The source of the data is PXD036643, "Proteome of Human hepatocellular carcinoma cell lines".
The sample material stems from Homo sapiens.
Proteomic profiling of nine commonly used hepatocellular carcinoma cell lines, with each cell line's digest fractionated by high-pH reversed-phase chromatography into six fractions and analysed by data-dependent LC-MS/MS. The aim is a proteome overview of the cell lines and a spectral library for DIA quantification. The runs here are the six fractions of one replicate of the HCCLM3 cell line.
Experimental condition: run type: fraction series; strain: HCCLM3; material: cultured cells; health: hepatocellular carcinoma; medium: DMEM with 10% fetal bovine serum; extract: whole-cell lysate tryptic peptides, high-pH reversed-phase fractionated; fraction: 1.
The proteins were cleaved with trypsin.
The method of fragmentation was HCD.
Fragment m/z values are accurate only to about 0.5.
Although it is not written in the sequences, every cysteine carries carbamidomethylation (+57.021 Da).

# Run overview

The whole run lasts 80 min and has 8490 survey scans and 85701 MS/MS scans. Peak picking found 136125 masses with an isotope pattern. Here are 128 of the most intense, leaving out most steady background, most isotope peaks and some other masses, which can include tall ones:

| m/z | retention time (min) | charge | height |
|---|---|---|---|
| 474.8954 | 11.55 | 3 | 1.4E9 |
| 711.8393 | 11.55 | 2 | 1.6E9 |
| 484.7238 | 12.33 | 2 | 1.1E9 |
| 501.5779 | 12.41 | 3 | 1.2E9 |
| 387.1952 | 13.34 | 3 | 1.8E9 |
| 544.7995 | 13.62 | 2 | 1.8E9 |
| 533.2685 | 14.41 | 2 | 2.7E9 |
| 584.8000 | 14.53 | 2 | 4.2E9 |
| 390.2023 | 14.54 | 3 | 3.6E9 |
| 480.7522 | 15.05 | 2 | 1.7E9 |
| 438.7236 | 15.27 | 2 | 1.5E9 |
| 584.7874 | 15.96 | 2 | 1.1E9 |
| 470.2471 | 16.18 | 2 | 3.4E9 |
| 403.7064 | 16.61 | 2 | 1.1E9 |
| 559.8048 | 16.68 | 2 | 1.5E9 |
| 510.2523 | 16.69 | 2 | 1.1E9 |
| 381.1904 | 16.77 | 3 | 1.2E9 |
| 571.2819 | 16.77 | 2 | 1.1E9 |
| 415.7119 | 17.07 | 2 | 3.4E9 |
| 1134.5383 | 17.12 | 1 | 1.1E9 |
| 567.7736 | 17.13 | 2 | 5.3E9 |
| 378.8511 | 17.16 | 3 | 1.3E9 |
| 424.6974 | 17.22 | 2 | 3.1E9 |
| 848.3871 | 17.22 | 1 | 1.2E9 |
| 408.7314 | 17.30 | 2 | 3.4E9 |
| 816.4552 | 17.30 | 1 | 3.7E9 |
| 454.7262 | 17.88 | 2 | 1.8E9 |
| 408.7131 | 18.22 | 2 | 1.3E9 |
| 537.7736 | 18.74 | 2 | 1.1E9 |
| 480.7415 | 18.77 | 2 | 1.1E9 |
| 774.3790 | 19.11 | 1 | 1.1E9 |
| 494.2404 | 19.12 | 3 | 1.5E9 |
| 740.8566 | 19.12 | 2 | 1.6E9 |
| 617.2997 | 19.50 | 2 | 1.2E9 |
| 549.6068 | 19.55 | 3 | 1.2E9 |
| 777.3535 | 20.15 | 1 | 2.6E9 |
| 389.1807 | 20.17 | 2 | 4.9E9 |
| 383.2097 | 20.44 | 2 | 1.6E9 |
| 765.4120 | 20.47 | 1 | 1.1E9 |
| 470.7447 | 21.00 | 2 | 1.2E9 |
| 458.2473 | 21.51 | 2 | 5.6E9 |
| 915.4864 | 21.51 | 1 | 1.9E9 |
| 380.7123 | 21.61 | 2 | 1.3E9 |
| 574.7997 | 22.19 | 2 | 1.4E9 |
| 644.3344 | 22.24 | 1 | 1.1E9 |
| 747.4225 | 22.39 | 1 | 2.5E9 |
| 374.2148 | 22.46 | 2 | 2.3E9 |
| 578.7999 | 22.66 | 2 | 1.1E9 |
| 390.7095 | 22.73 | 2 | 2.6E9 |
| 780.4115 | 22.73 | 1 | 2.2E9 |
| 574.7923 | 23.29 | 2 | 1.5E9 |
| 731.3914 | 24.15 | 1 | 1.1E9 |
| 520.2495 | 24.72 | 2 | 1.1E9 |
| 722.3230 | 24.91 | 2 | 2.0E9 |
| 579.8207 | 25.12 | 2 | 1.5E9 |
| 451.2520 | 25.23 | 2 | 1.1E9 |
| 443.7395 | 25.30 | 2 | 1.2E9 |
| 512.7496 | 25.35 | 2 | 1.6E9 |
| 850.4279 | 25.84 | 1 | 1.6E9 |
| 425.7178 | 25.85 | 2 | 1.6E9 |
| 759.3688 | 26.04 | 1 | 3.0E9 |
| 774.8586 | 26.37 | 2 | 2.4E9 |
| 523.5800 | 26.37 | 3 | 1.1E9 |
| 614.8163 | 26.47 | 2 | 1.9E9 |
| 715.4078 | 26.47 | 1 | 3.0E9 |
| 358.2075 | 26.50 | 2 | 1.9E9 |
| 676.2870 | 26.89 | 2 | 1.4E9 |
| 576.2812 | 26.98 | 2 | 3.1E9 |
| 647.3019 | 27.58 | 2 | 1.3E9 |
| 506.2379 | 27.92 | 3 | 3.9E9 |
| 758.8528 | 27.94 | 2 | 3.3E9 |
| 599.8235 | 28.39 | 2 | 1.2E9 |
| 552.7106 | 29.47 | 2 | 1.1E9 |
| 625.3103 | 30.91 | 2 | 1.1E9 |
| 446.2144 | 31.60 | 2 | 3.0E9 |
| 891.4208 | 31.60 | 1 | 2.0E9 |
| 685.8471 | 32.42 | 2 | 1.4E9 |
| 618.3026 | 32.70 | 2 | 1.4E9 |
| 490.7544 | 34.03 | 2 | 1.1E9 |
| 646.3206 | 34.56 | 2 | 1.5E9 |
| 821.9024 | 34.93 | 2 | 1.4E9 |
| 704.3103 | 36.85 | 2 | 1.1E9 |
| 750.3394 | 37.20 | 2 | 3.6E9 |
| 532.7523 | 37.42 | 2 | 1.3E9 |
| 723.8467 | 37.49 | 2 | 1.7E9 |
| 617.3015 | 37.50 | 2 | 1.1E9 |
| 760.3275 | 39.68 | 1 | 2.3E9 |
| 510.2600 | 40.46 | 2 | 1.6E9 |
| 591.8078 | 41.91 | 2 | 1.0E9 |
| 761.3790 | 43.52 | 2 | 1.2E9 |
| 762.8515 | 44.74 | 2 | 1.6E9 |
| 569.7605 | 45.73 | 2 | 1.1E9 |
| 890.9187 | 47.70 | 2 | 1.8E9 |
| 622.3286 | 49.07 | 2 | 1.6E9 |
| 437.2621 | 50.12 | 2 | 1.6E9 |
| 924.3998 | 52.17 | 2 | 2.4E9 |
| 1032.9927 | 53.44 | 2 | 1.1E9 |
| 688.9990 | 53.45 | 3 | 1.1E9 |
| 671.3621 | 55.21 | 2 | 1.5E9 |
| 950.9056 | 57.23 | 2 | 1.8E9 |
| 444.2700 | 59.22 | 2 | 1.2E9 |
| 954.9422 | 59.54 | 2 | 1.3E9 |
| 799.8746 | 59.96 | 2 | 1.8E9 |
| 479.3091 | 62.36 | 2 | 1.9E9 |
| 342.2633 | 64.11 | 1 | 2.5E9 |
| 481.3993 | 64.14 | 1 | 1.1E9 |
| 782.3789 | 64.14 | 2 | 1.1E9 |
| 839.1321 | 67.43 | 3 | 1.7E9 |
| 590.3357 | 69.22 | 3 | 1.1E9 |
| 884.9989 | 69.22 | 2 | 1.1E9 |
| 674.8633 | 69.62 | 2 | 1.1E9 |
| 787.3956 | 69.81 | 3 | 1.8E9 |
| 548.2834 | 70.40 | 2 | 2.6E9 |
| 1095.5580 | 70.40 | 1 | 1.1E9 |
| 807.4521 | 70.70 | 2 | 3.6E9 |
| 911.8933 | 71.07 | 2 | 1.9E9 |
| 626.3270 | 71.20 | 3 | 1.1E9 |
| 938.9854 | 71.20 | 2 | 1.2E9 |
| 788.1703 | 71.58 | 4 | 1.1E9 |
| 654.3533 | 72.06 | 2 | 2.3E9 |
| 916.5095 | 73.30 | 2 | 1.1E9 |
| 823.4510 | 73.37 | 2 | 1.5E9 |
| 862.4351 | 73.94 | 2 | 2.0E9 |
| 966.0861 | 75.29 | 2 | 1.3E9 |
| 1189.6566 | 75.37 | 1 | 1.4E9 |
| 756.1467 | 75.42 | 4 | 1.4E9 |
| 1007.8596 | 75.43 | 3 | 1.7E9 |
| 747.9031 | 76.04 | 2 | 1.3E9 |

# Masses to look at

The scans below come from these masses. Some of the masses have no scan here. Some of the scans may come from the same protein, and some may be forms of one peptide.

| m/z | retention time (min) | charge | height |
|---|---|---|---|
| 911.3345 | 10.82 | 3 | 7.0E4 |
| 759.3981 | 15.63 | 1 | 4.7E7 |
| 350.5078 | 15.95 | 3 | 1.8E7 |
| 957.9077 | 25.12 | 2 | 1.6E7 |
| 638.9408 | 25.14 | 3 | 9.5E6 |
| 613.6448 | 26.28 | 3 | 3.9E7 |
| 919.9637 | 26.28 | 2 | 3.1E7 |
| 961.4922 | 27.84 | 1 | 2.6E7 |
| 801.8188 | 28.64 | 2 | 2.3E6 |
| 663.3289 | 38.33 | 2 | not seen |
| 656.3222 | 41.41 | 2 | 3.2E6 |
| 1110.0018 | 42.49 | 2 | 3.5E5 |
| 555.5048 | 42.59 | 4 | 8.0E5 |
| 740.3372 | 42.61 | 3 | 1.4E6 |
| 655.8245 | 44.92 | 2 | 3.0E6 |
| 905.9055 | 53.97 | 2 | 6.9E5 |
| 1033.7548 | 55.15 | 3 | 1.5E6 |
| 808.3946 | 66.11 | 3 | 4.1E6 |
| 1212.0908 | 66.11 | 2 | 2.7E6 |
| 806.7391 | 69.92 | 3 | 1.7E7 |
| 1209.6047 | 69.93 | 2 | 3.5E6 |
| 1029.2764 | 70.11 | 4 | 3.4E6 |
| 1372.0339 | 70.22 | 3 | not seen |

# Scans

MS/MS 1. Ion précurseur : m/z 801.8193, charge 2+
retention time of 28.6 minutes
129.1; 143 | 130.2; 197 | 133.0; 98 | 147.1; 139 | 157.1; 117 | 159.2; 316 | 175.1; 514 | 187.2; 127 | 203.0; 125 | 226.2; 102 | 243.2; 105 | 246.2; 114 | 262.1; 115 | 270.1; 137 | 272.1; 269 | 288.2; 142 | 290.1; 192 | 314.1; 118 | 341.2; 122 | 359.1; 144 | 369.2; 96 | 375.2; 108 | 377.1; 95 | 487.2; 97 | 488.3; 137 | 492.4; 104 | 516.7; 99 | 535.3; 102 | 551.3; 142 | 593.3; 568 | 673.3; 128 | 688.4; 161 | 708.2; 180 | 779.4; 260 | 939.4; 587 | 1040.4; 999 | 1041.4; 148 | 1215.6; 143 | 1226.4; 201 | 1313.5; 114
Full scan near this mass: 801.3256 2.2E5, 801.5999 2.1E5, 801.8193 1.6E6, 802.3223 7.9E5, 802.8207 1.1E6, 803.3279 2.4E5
Peak labels:
147.1 a2+
157.1 b2-H2O+ or y1-H2O+
159.2 imm. W
175.1 y1+ or b2+
262.1 a3+
272.1 b3-H2O+
290.1 b3+
359.1 b4-H2O+
377.1 b4+
492.4 y4+
535.3 a5+
593.3 y5+
708.2 y6+
779.4 y7+
939.4 y8+
1040.4 y9+
1041.4 y9+ iso1
1226.4 y10+
1313.5 y11+
Proposed peptide: SSDSWTCADTSTER (high, 99%)
From: ADP-ribosylation factor GTPase-activating protein 1 (ARFGAP1, Q8N6T3)

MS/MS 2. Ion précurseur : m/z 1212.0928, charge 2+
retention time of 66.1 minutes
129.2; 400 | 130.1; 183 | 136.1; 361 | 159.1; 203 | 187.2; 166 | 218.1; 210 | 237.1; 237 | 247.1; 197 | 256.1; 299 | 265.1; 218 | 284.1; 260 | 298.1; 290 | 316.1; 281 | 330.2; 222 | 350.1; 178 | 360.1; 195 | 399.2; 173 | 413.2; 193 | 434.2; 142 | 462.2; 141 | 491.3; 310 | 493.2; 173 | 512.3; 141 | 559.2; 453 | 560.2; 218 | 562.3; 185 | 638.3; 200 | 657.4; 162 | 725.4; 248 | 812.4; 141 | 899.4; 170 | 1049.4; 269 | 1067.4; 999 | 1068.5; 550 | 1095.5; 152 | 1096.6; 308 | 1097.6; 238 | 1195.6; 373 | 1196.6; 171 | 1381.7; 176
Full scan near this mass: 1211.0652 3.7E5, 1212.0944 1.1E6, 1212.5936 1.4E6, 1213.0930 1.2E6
Peak labels:
129.2 y1-H2O+
159.1 imm. W
218.1 y2+
237.1 a2+
247.1 b2-H2O+
265.1 b2+
330.2 y3-NH3+
350.1 a3+
360.1 b3-H2O+
434.2 y4+
491.3 y5+
493.2 b4+
562.3 b5-H2O+
638.3 y6+
725.4 y7+
812.4 y8+
899.4 y9+
1049.4 y11-H2O+
1067.4 y11+
1068.5 y11+ iso1
1195.6 y12+
1196.6 y12+ iso1
1381.7 y14+
Proposed peptide: YTLDSLYWSVKPASSSFGSEAK (high, 99%)
From: Ribosomal biogenesis protein LAS1L (LAS1L, Q9Y4W2)

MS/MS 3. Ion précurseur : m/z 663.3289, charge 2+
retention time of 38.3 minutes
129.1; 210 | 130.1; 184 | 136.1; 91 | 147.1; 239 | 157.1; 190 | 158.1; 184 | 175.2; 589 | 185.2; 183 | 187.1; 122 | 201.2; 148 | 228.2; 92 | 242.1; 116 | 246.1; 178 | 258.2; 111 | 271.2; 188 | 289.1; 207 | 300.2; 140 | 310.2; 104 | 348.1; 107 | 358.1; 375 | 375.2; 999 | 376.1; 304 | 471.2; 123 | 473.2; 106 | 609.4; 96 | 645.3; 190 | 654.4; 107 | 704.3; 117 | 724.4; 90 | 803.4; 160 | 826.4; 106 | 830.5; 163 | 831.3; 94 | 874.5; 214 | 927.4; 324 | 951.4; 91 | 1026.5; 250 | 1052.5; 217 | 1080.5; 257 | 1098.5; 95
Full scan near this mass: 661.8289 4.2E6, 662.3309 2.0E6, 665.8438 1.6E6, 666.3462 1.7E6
Peak labels:
129.1 y1-H2O+
147.1 y1+
187.1 b2+
228.2 y2-H2O+
246.1 y2+
300.2 b3+
358.1 y3-NH3+
375.2 y3+
376.1 y3+ iso1
826.4 y7+
927.4 y8+
951.4 b9+
1026.5 y9+
1052.5 a10+
1080.5 b10+
Proposed peptide: EGIVTATEQEVK plus a sodium ion in place of a proton (+21.982 Da), site not determined (fairly high, 90%)
From: Heat shock protein 75 kDa, mitochondrial (TRAP1, Q12931)

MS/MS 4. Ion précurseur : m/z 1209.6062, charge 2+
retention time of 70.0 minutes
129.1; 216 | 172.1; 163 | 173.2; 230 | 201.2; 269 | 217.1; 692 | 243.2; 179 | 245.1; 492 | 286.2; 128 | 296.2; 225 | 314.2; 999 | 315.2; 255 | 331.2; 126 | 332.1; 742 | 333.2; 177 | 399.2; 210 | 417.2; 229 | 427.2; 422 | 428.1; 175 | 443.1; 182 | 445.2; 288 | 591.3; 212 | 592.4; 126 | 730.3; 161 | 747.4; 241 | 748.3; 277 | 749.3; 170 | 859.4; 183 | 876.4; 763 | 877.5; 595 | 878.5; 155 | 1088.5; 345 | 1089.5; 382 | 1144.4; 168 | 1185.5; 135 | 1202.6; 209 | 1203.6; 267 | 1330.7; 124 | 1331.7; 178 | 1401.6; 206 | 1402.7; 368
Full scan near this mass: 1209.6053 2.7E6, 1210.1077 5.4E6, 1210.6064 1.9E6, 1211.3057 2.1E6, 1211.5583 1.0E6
Peak labels:
129.1 y1-H2O+
217.1 a2+
243.2 y2-NH3+
245.1 b2+
314.2 b3-H2O+
332.1 b3+
417.2 a4+
427.2 b4-H2O+
445.2 b4+
591.3 y5+
730.3 y6-NH3+
747.4 y6+
859.4 y7-NH3+
876.4 y7+
1088.5 y9+ or b10+
1185.5 y10-NH3+
1202.6 y10+
1330.7 y11+
1401.6 y12+
Proposed peptide: MISLIESGWAQNPDERPSFLK (high, 99%)
From: Receptor-interacting serine/threonine-protein kinase 2 (RIPK2, O43353)

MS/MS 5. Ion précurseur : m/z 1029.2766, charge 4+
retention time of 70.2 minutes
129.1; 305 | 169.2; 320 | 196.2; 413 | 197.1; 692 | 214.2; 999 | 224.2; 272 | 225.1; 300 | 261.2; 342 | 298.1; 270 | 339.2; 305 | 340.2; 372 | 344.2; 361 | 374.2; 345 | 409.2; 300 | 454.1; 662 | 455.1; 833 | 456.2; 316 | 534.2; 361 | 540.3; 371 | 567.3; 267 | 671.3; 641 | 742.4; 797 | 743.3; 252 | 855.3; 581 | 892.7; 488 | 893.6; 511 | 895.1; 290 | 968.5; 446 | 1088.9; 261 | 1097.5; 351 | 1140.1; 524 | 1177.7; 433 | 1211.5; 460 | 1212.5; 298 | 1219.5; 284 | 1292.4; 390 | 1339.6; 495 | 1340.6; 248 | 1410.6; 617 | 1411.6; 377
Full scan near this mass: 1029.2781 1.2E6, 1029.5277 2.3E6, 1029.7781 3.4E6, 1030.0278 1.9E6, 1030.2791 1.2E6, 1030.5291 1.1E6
Peak labels:
214.2 a2+
224.2 b2-H2O+
225.1 b2-NH3+
339.2 b3-H2O+
340.2 b3-NH3+
374.2 y3+
455.1 b4-NH3+
456.2 b4-NH3+ iso1
534.2 y4+
567.3 b5-H2O+
671.3 y5+
742.4 y6+
743.3 y6+ iso1
855.3 y7+
892.7 y15++
968.5 y8+
1088.9 b20-H2O++ or b20-NH3++
1097.5 y9+
1177.7 y31+++
1211.5 y10+
1212.5 y10+ iso1
1219.5 y20++
1339.6 y11+
1340.6 y11+ iso1
1410.6 y12+
1411.6 y12+ iso1
Proposed peptide: QIDDILSVASVRPAVLQVECHPYLAQNELIAHCQAR (fairly high, 90%)
From: Aldo-keto reductase family 1 member A1 (AKR1A1, P14550)

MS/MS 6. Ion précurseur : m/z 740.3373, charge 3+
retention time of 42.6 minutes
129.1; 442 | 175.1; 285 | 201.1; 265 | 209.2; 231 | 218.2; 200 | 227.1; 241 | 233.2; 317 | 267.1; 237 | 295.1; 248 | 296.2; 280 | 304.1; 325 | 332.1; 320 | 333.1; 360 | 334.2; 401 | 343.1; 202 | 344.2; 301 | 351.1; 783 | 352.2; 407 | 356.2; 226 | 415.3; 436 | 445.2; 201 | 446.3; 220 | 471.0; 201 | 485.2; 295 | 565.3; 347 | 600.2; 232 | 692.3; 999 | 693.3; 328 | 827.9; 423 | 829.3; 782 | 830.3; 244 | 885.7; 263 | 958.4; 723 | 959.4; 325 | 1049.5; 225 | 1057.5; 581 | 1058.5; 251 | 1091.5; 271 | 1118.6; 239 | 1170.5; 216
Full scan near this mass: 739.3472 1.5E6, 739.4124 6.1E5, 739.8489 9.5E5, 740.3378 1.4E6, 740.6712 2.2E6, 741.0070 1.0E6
Peak labels:
175.1 y1+
304.1 y2+
332.1 b6++
333.1 b3-H2O+
351.1 b3+
415.3 y7++
565.3 b5+
692.3 y6+
693.3 y6+ iso1
827.9 y14++
829.3 y7+
830.3 y7+ iso1
958.4 y8+ or b17++
1049.5 b9+
1057.5 y9+
1058.5 y9+ iso1
1170.5 y10+
Proposed peptide: VNHVDPEEEIVEHGAMEER (high, 99%)
From: Sperm-associated antigen 5 (SPAG5, Q96R06)

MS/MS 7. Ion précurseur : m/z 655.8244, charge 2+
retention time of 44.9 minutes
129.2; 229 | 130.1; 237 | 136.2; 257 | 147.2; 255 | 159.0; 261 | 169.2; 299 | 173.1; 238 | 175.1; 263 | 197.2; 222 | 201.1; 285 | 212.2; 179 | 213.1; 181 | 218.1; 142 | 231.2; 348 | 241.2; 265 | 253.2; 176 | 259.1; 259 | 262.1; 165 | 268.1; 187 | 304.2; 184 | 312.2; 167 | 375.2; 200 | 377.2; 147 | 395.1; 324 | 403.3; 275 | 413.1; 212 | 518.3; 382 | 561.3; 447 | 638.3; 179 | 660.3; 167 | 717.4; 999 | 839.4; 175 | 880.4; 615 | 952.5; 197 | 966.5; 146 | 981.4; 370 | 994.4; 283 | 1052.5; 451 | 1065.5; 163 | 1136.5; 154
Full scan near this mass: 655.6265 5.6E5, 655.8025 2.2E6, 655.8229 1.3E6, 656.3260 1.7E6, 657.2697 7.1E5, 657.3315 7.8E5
Peak labels:
129.2 y1-H2O+
130.1 y1-NH3+
147.2 y1+
159.0 b2+
201.1 y2-NH3+
212.2 b3-H2O+
218.1 y2+
839.4 y7+
952.5 y8+
994.4 b9+
1065.5 a10+
1136.5 a11+
Proposed peptide: ASAELIEEEVAK with a sodium ion in place of a proton (+21.982 Da) (unlocalised) (low, 40%); alternatively GSKGTYWEGGIR (very low, 5%); alternatively another sequence or form (low, 55%)
More than one peptide fits the precursor and some of the fragments.
From: Histidine--tRNA ligase, cytoplasmic (HARS1, P12081), if the peptide is right

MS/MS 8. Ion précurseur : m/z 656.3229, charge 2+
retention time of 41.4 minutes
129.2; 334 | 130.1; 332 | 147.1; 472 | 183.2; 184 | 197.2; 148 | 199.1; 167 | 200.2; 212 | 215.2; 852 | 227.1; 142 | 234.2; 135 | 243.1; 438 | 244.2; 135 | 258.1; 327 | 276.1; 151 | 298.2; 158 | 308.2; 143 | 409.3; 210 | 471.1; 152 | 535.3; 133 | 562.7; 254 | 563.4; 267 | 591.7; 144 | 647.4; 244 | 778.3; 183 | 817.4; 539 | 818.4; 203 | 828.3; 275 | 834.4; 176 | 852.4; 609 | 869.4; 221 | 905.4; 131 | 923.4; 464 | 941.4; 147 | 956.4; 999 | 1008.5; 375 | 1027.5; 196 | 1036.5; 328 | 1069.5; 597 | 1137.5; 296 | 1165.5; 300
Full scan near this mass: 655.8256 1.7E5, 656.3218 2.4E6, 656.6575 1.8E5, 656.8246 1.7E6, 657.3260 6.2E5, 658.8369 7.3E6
Peak labels:
129.2 y1-H2O+
147.1 y1+
215.2 a2+
243.1 b2+
258.1 y2-H2O+
276.1 y2+
535.3 y10++
647.4 precursor-H2O++
834.4 b8-H2O+
852.4 b8+
869.4 y8+
905.4 b9-H2O+
923.4 b9+
956.4 y9+
1036.5 b10+
1069.5 y10+
1137.5 a11+
1165.5 b11+
Proposed peptide: ELISNASDALEK and a sodium ion in place of a proton (+21.982 Da), position not fixed by the fragments (fairly high, 90%)
From: Heat shock protein 75 kDa, mitochondrial (TRAP1, Q12931)

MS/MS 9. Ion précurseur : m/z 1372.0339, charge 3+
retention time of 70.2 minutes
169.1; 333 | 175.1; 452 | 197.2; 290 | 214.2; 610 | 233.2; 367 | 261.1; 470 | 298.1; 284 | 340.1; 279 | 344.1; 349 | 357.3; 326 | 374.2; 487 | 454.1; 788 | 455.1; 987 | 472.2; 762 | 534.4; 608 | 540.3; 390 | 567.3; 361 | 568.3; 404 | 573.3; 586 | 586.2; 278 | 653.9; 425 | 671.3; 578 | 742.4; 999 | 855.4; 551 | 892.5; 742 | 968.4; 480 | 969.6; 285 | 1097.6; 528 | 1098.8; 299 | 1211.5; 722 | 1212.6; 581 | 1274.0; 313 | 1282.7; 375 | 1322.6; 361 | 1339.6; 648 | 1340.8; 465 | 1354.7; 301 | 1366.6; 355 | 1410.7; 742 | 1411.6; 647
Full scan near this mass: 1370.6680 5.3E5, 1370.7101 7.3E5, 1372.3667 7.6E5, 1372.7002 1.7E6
The same neutral mass as scan 5, in a different charge state and at about the same time. Shared peaks include scan 5's y6+, y7+, y8+, y9+, y10+, y11+, y12+ and y15++.
Peak labels:
175.1 y1+
214.2 a2+
340.1 b3-NH3+
357.3 b3+
374.2 y3+
472.2 b4+
534.4 y4+
567.3 b5-H2O+
671.3 y5+
742.4 y6+
855.4 y7+
892.5 y15++
968.4 y8+
969.6 y8+ iso1
1097.6 y9+
1098.8 y9+ iso1
1211.5 y10+
1212.6 y10+ iso1
1339.6 y11+
1340.8 y11+ iso1
1410.7 y12+
1411.6 y12+ iso1
Proposed peptide: QIDDILSVASVRPAVLQVECHPYLAQNELIAHCQAR (fairly high, 90%)
From: Aldo-keto reductase family 1 member A1 (AKR1A1, P14550)

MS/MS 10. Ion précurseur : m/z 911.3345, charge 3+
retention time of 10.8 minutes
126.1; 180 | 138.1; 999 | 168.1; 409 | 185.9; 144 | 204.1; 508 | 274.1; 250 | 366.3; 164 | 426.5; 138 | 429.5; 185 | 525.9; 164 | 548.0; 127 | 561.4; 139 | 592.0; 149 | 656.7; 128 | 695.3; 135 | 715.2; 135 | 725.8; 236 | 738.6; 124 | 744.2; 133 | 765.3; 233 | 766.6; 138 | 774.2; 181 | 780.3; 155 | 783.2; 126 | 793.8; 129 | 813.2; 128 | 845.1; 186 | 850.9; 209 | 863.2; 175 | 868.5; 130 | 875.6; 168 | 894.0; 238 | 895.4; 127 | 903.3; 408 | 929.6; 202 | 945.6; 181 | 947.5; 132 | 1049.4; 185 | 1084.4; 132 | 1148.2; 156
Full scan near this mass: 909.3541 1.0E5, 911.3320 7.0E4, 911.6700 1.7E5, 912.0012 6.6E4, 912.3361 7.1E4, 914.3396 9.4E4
Peak labels: nothing assigned
Proposed peptide: unassigned

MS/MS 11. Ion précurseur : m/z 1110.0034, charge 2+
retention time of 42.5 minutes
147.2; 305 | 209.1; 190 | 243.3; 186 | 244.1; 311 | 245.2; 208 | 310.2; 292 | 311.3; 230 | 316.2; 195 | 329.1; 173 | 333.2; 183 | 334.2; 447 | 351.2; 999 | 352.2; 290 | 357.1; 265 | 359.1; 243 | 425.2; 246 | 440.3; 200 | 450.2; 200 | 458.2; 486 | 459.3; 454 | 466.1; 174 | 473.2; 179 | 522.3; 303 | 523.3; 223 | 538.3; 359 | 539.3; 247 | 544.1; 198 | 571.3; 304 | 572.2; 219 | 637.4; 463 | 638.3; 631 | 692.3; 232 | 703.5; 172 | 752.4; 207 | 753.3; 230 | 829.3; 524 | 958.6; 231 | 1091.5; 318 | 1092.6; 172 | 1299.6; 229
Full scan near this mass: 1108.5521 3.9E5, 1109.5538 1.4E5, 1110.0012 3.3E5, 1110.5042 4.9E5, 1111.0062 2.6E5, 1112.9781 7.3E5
Same neutral mass as scan 6, at another charge and at about the same time. Recurring here: scan 6's b3+, y6+ and y7+.
Peak labels:
333.2 b3-H2O+
334.2 b3-NH3+
351.2 b3+
352.2 b3+ iso1
450.2 b4+
692.3 y6+
829.3 y7+
958.6 y8+ or b17++
1299.6 y11+
Proposed peptide: VNHVDPEEEIVEHGAMEER (fairly high, 90%)
From: Sperm-associated antigen 5 (SPAG5, Q96R06)

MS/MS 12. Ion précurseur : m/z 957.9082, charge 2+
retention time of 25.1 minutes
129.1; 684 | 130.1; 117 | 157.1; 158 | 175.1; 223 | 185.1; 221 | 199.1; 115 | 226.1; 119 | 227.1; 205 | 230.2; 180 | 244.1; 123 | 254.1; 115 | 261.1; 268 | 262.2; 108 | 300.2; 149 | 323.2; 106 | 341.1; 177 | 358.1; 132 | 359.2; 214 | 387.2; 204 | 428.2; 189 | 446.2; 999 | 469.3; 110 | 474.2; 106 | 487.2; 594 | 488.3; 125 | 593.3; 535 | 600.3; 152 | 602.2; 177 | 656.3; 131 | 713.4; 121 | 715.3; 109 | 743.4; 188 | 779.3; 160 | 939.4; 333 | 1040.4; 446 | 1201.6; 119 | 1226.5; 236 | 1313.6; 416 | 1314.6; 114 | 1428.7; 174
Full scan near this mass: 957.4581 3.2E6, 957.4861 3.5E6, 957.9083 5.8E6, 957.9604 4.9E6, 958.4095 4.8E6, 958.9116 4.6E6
Compared with scan 1, this peptide measures about 312.18 Da heavier. Shared peaks include scan 1's y5+, y7+, y8+, y9+, y10+ and y11+. Shifted by that mass: that scan's b3+ to 602.2 (b6+ here).
Peak labels:
157.1 y1-H2O+
175.1 y1+
199.1 b2-NH3+
387.2 y3-H2O+
469.3 b5-H2O+
474.2 y4-H2O+
487.2 b5+
488.3 b5+ iso1
593.3 y5+
602.2 b6+
779.3 y7+
939.4 y8+
1040.4 y9+
1226.5 y10+
1313.6 y11+
1314.6 y11+ iso1
1428.7 y12+
Proposed peptide: KSPSSDSWTCADTSTER (high, 99%)
From: ADP-ribosylation factor GTPase-activating protein 1 (ARFGAP1, Q8N6T3)

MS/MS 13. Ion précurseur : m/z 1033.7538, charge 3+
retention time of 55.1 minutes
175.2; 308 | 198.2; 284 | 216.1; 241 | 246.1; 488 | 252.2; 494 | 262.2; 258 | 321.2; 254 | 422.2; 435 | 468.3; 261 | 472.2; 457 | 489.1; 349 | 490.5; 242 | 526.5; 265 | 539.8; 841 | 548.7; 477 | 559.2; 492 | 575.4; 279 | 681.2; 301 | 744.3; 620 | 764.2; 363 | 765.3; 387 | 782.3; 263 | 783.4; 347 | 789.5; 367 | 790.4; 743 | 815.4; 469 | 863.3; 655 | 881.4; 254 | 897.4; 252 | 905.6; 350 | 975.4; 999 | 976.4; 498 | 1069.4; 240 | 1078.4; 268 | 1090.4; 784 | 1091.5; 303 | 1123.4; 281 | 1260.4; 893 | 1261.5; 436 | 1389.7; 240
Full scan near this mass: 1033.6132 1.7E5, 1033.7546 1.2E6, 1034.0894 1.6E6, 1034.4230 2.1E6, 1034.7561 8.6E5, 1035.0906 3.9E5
Peak labels:
175.2 y1+
252.2 b2+
262.2 y2+
321.2 b3-H3PO4+
422.2 y3+
468.3 b4-H3PO4+
548.7 b9++
559.2 y4+
575.4 b10-H2O++
681.2 b5+
744.3 y6+
782.3 b6+
783.4 b7-H3PO4+
815.4 y7+
863.3 b7-H2O+
881.4 b7+
897.4 b8-H3PO4+
975.4 y8+
976.4 y8+ iso1
1069.4 b10-H3PO4+
1078.4 b9-H2O+
1090.4 y9+
1091.5 y9+ iso1
1260.4 y11+
1261.5 y11+ iso1
1389.7 y12+
Proposed peptide: HNS[+79.9663]FDTVNTALVEDSEGLDCAGQHCSR (high, 98%)
From: Ankyrin repeat- and BTB/POZ domain-containing protein 3 (ABTB3, A6QL63)

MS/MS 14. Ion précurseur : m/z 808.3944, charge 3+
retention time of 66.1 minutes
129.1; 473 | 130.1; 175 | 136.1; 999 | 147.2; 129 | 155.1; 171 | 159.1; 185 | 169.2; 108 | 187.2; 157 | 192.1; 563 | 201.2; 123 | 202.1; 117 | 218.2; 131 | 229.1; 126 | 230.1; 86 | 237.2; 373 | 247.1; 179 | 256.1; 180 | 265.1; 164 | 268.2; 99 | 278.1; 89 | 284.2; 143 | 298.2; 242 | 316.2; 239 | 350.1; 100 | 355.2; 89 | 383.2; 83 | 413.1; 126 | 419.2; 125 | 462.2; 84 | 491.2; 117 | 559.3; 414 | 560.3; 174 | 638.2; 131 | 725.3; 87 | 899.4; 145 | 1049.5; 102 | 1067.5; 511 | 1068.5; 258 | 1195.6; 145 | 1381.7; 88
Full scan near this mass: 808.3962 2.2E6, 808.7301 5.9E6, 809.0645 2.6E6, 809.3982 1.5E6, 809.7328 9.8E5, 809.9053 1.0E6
Same neutral mass as scan 2, at another charge and at about the same time. Shared peaks include scan 2's y2+, y5+, y6+, y7+, y9+, y11+, y12+ and y14+.
Peak labels:
129.1 y1-H2O+
136.1 imm. Y
147.2 y1+
159.1 imm. W
201.2 y2-NH3+
218.2 y2+
237.2 a2+
247.1 b2-H2O+
265.1 b2+
350.1 a3+
491.2 y5+
638.2 y6+
725.3 y7+
899.4 y9+
1049.5 y11-H2O+
1067.5 y11+
1068.5 y11+ iso1
1195.6 y12+
1381.7 y14+
Proposed peptide: YTLDSLYWSVKPASSSFGSEAK (fairly high, 90%)
From: Ribosomal biogenesis protein LAS1L (LAS1L, Q9Y4W2)

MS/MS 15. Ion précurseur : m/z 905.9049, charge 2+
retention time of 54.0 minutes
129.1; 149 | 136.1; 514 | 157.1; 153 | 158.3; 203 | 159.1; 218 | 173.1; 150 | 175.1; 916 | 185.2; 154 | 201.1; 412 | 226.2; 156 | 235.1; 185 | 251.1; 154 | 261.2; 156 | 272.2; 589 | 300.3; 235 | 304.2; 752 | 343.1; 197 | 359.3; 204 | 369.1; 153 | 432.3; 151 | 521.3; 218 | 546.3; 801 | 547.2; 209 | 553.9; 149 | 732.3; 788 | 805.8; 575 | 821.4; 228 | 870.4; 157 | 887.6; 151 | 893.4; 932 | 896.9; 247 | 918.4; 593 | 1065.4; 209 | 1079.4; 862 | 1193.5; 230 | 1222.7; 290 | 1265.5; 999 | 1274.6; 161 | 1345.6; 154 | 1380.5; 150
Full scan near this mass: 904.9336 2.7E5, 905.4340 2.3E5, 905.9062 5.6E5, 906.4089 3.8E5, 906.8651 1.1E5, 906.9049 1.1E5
Peak labels: nothing assigned
Proposed peptide: unidentified

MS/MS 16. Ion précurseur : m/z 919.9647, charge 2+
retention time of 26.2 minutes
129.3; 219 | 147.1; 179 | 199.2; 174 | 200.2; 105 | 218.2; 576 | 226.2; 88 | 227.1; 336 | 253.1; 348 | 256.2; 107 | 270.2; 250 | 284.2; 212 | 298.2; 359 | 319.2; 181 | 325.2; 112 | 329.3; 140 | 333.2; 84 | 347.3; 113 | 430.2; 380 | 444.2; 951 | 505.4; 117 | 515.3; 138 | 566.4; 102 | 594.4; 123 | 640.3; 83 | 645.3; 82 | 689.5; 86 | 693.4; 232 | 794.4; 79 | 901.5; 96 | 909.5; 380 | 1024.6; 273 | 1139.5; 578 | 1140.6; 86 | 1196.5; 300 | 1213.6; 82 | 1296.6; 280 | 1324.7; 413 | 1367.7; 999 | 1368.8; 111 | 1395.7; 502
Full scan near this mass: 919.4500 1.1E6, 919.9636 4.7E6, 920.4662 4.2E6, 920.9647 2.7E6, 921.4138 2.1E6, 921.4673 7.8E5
Peak labels:
147.1 y1+
218.2 y2+
253.1 b2-NH3+
270.2 b2+
329.3 y3-H2O+
347.3 y3+
444.2 y4+
515.3 y5+
566.4 a5+
594.4 b5+
693.4 b6+
794.4 b7+
909.5 b8+
1024.6 b9+
1139.5 b10+
1140.6 b10+ iso1
1196.5 b11+
1296.6 a12+
1324.7 b12+
1395.7 b13+
Proposed peptide: LRPQVVTDDDGQAPEAK (high, 99%)
From: Adipocyte plasma membrane-associated protein (APMAP, Q9HDC9)

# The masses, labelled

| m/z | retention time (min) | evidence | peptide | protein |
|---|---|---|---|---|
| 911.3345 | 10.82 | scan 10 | no label | - |
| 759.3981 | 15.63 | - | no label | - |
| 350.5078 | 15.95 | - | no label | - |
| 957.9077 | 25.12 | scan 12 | KSPSSDSWTCADTSTER | ARFGAP1 |
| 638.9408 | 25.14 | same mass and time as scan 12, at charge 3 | KSPSSDSWTCADTSTER | ARFGAP1 |
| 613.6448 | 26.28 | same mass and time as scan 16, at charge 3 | LRPQVVTDDDGQAPEAK | APMAP |
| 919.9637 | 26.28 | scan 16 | LRPQVVTDDDGQAPEAK | APMAP |
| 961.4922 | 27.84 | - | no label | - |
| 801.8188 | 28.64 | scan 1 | SSDSWTCADTSTER | ARFGAP1 |
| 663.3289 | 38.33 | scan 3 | EGIVTATEQEVK with a sodium ion in place of a proton (+21.982 Da) (unlocalised) | TRAP1 |
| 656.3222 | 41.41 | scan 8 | ELISNASDALEK + a sodium ion in place of a proton (+21.982 Da) (site open) | TRAP1 |
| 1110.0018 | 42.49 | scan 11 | VNHVDPEEEIVEHGAMEER | SPAG5 |
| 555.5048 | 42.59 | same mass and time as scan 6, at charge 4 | VNHVDPEEEIVEHGAMEER | SPAG5 |
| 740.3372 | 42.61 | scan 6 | VNHVDPEEEIVEHGAMEER | SPAG5 |
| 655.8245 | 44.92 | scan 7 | ASAELIEEEVAK, carrying a sodium ion in place of a proton (+21.982 Da) at an undetermined site (only a guess) | HARS1, if the peptide is right |
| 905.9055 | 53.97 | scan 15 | no label | - |
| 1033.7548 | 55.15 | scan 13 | HNS[+79.9663]FDTVNTALVEDSEGLDCAGQHCSR | ABTB3 |
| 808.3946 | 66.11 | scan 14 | YTLDSLYWSVKPASSSFGSEAK | LAS1L |
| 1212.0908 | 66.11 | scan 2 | YTLDSLYWSVKPASSSFGSEAK | LAS1L |
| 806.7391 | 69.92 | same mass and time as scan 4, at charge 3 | MISLIESGWAQNPDERPSFLK | RIPK2 |
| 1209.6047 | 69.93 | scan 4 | MISLIESGWAQNPDERPSFLK | RIPK2 |
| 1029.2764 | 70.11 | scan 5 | QIDDILSVASVRPAVLQVECHPYLAQNELIAHCQAR | AKR1A1 |
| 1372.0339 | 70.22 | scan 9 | QIDDILSVASVRPAVLQVECHPYLAQNELIAHCQAR | AKR1A1 |

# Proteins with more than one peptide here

- Scans 1 and 12: 2 peptides of ADP-ribosylation factor GTPase-activating protein 1 (ARFGAP1, Q8N6T3). These scans cover residues 342-358 of its 406 residues.
- Scans 3 and 8: 2 peptides of Heat shock protein 75 kDa, mitochondrial (TRAP1, Q12931). These scans cover residues 115-126 and 450-461 of its 704 residues.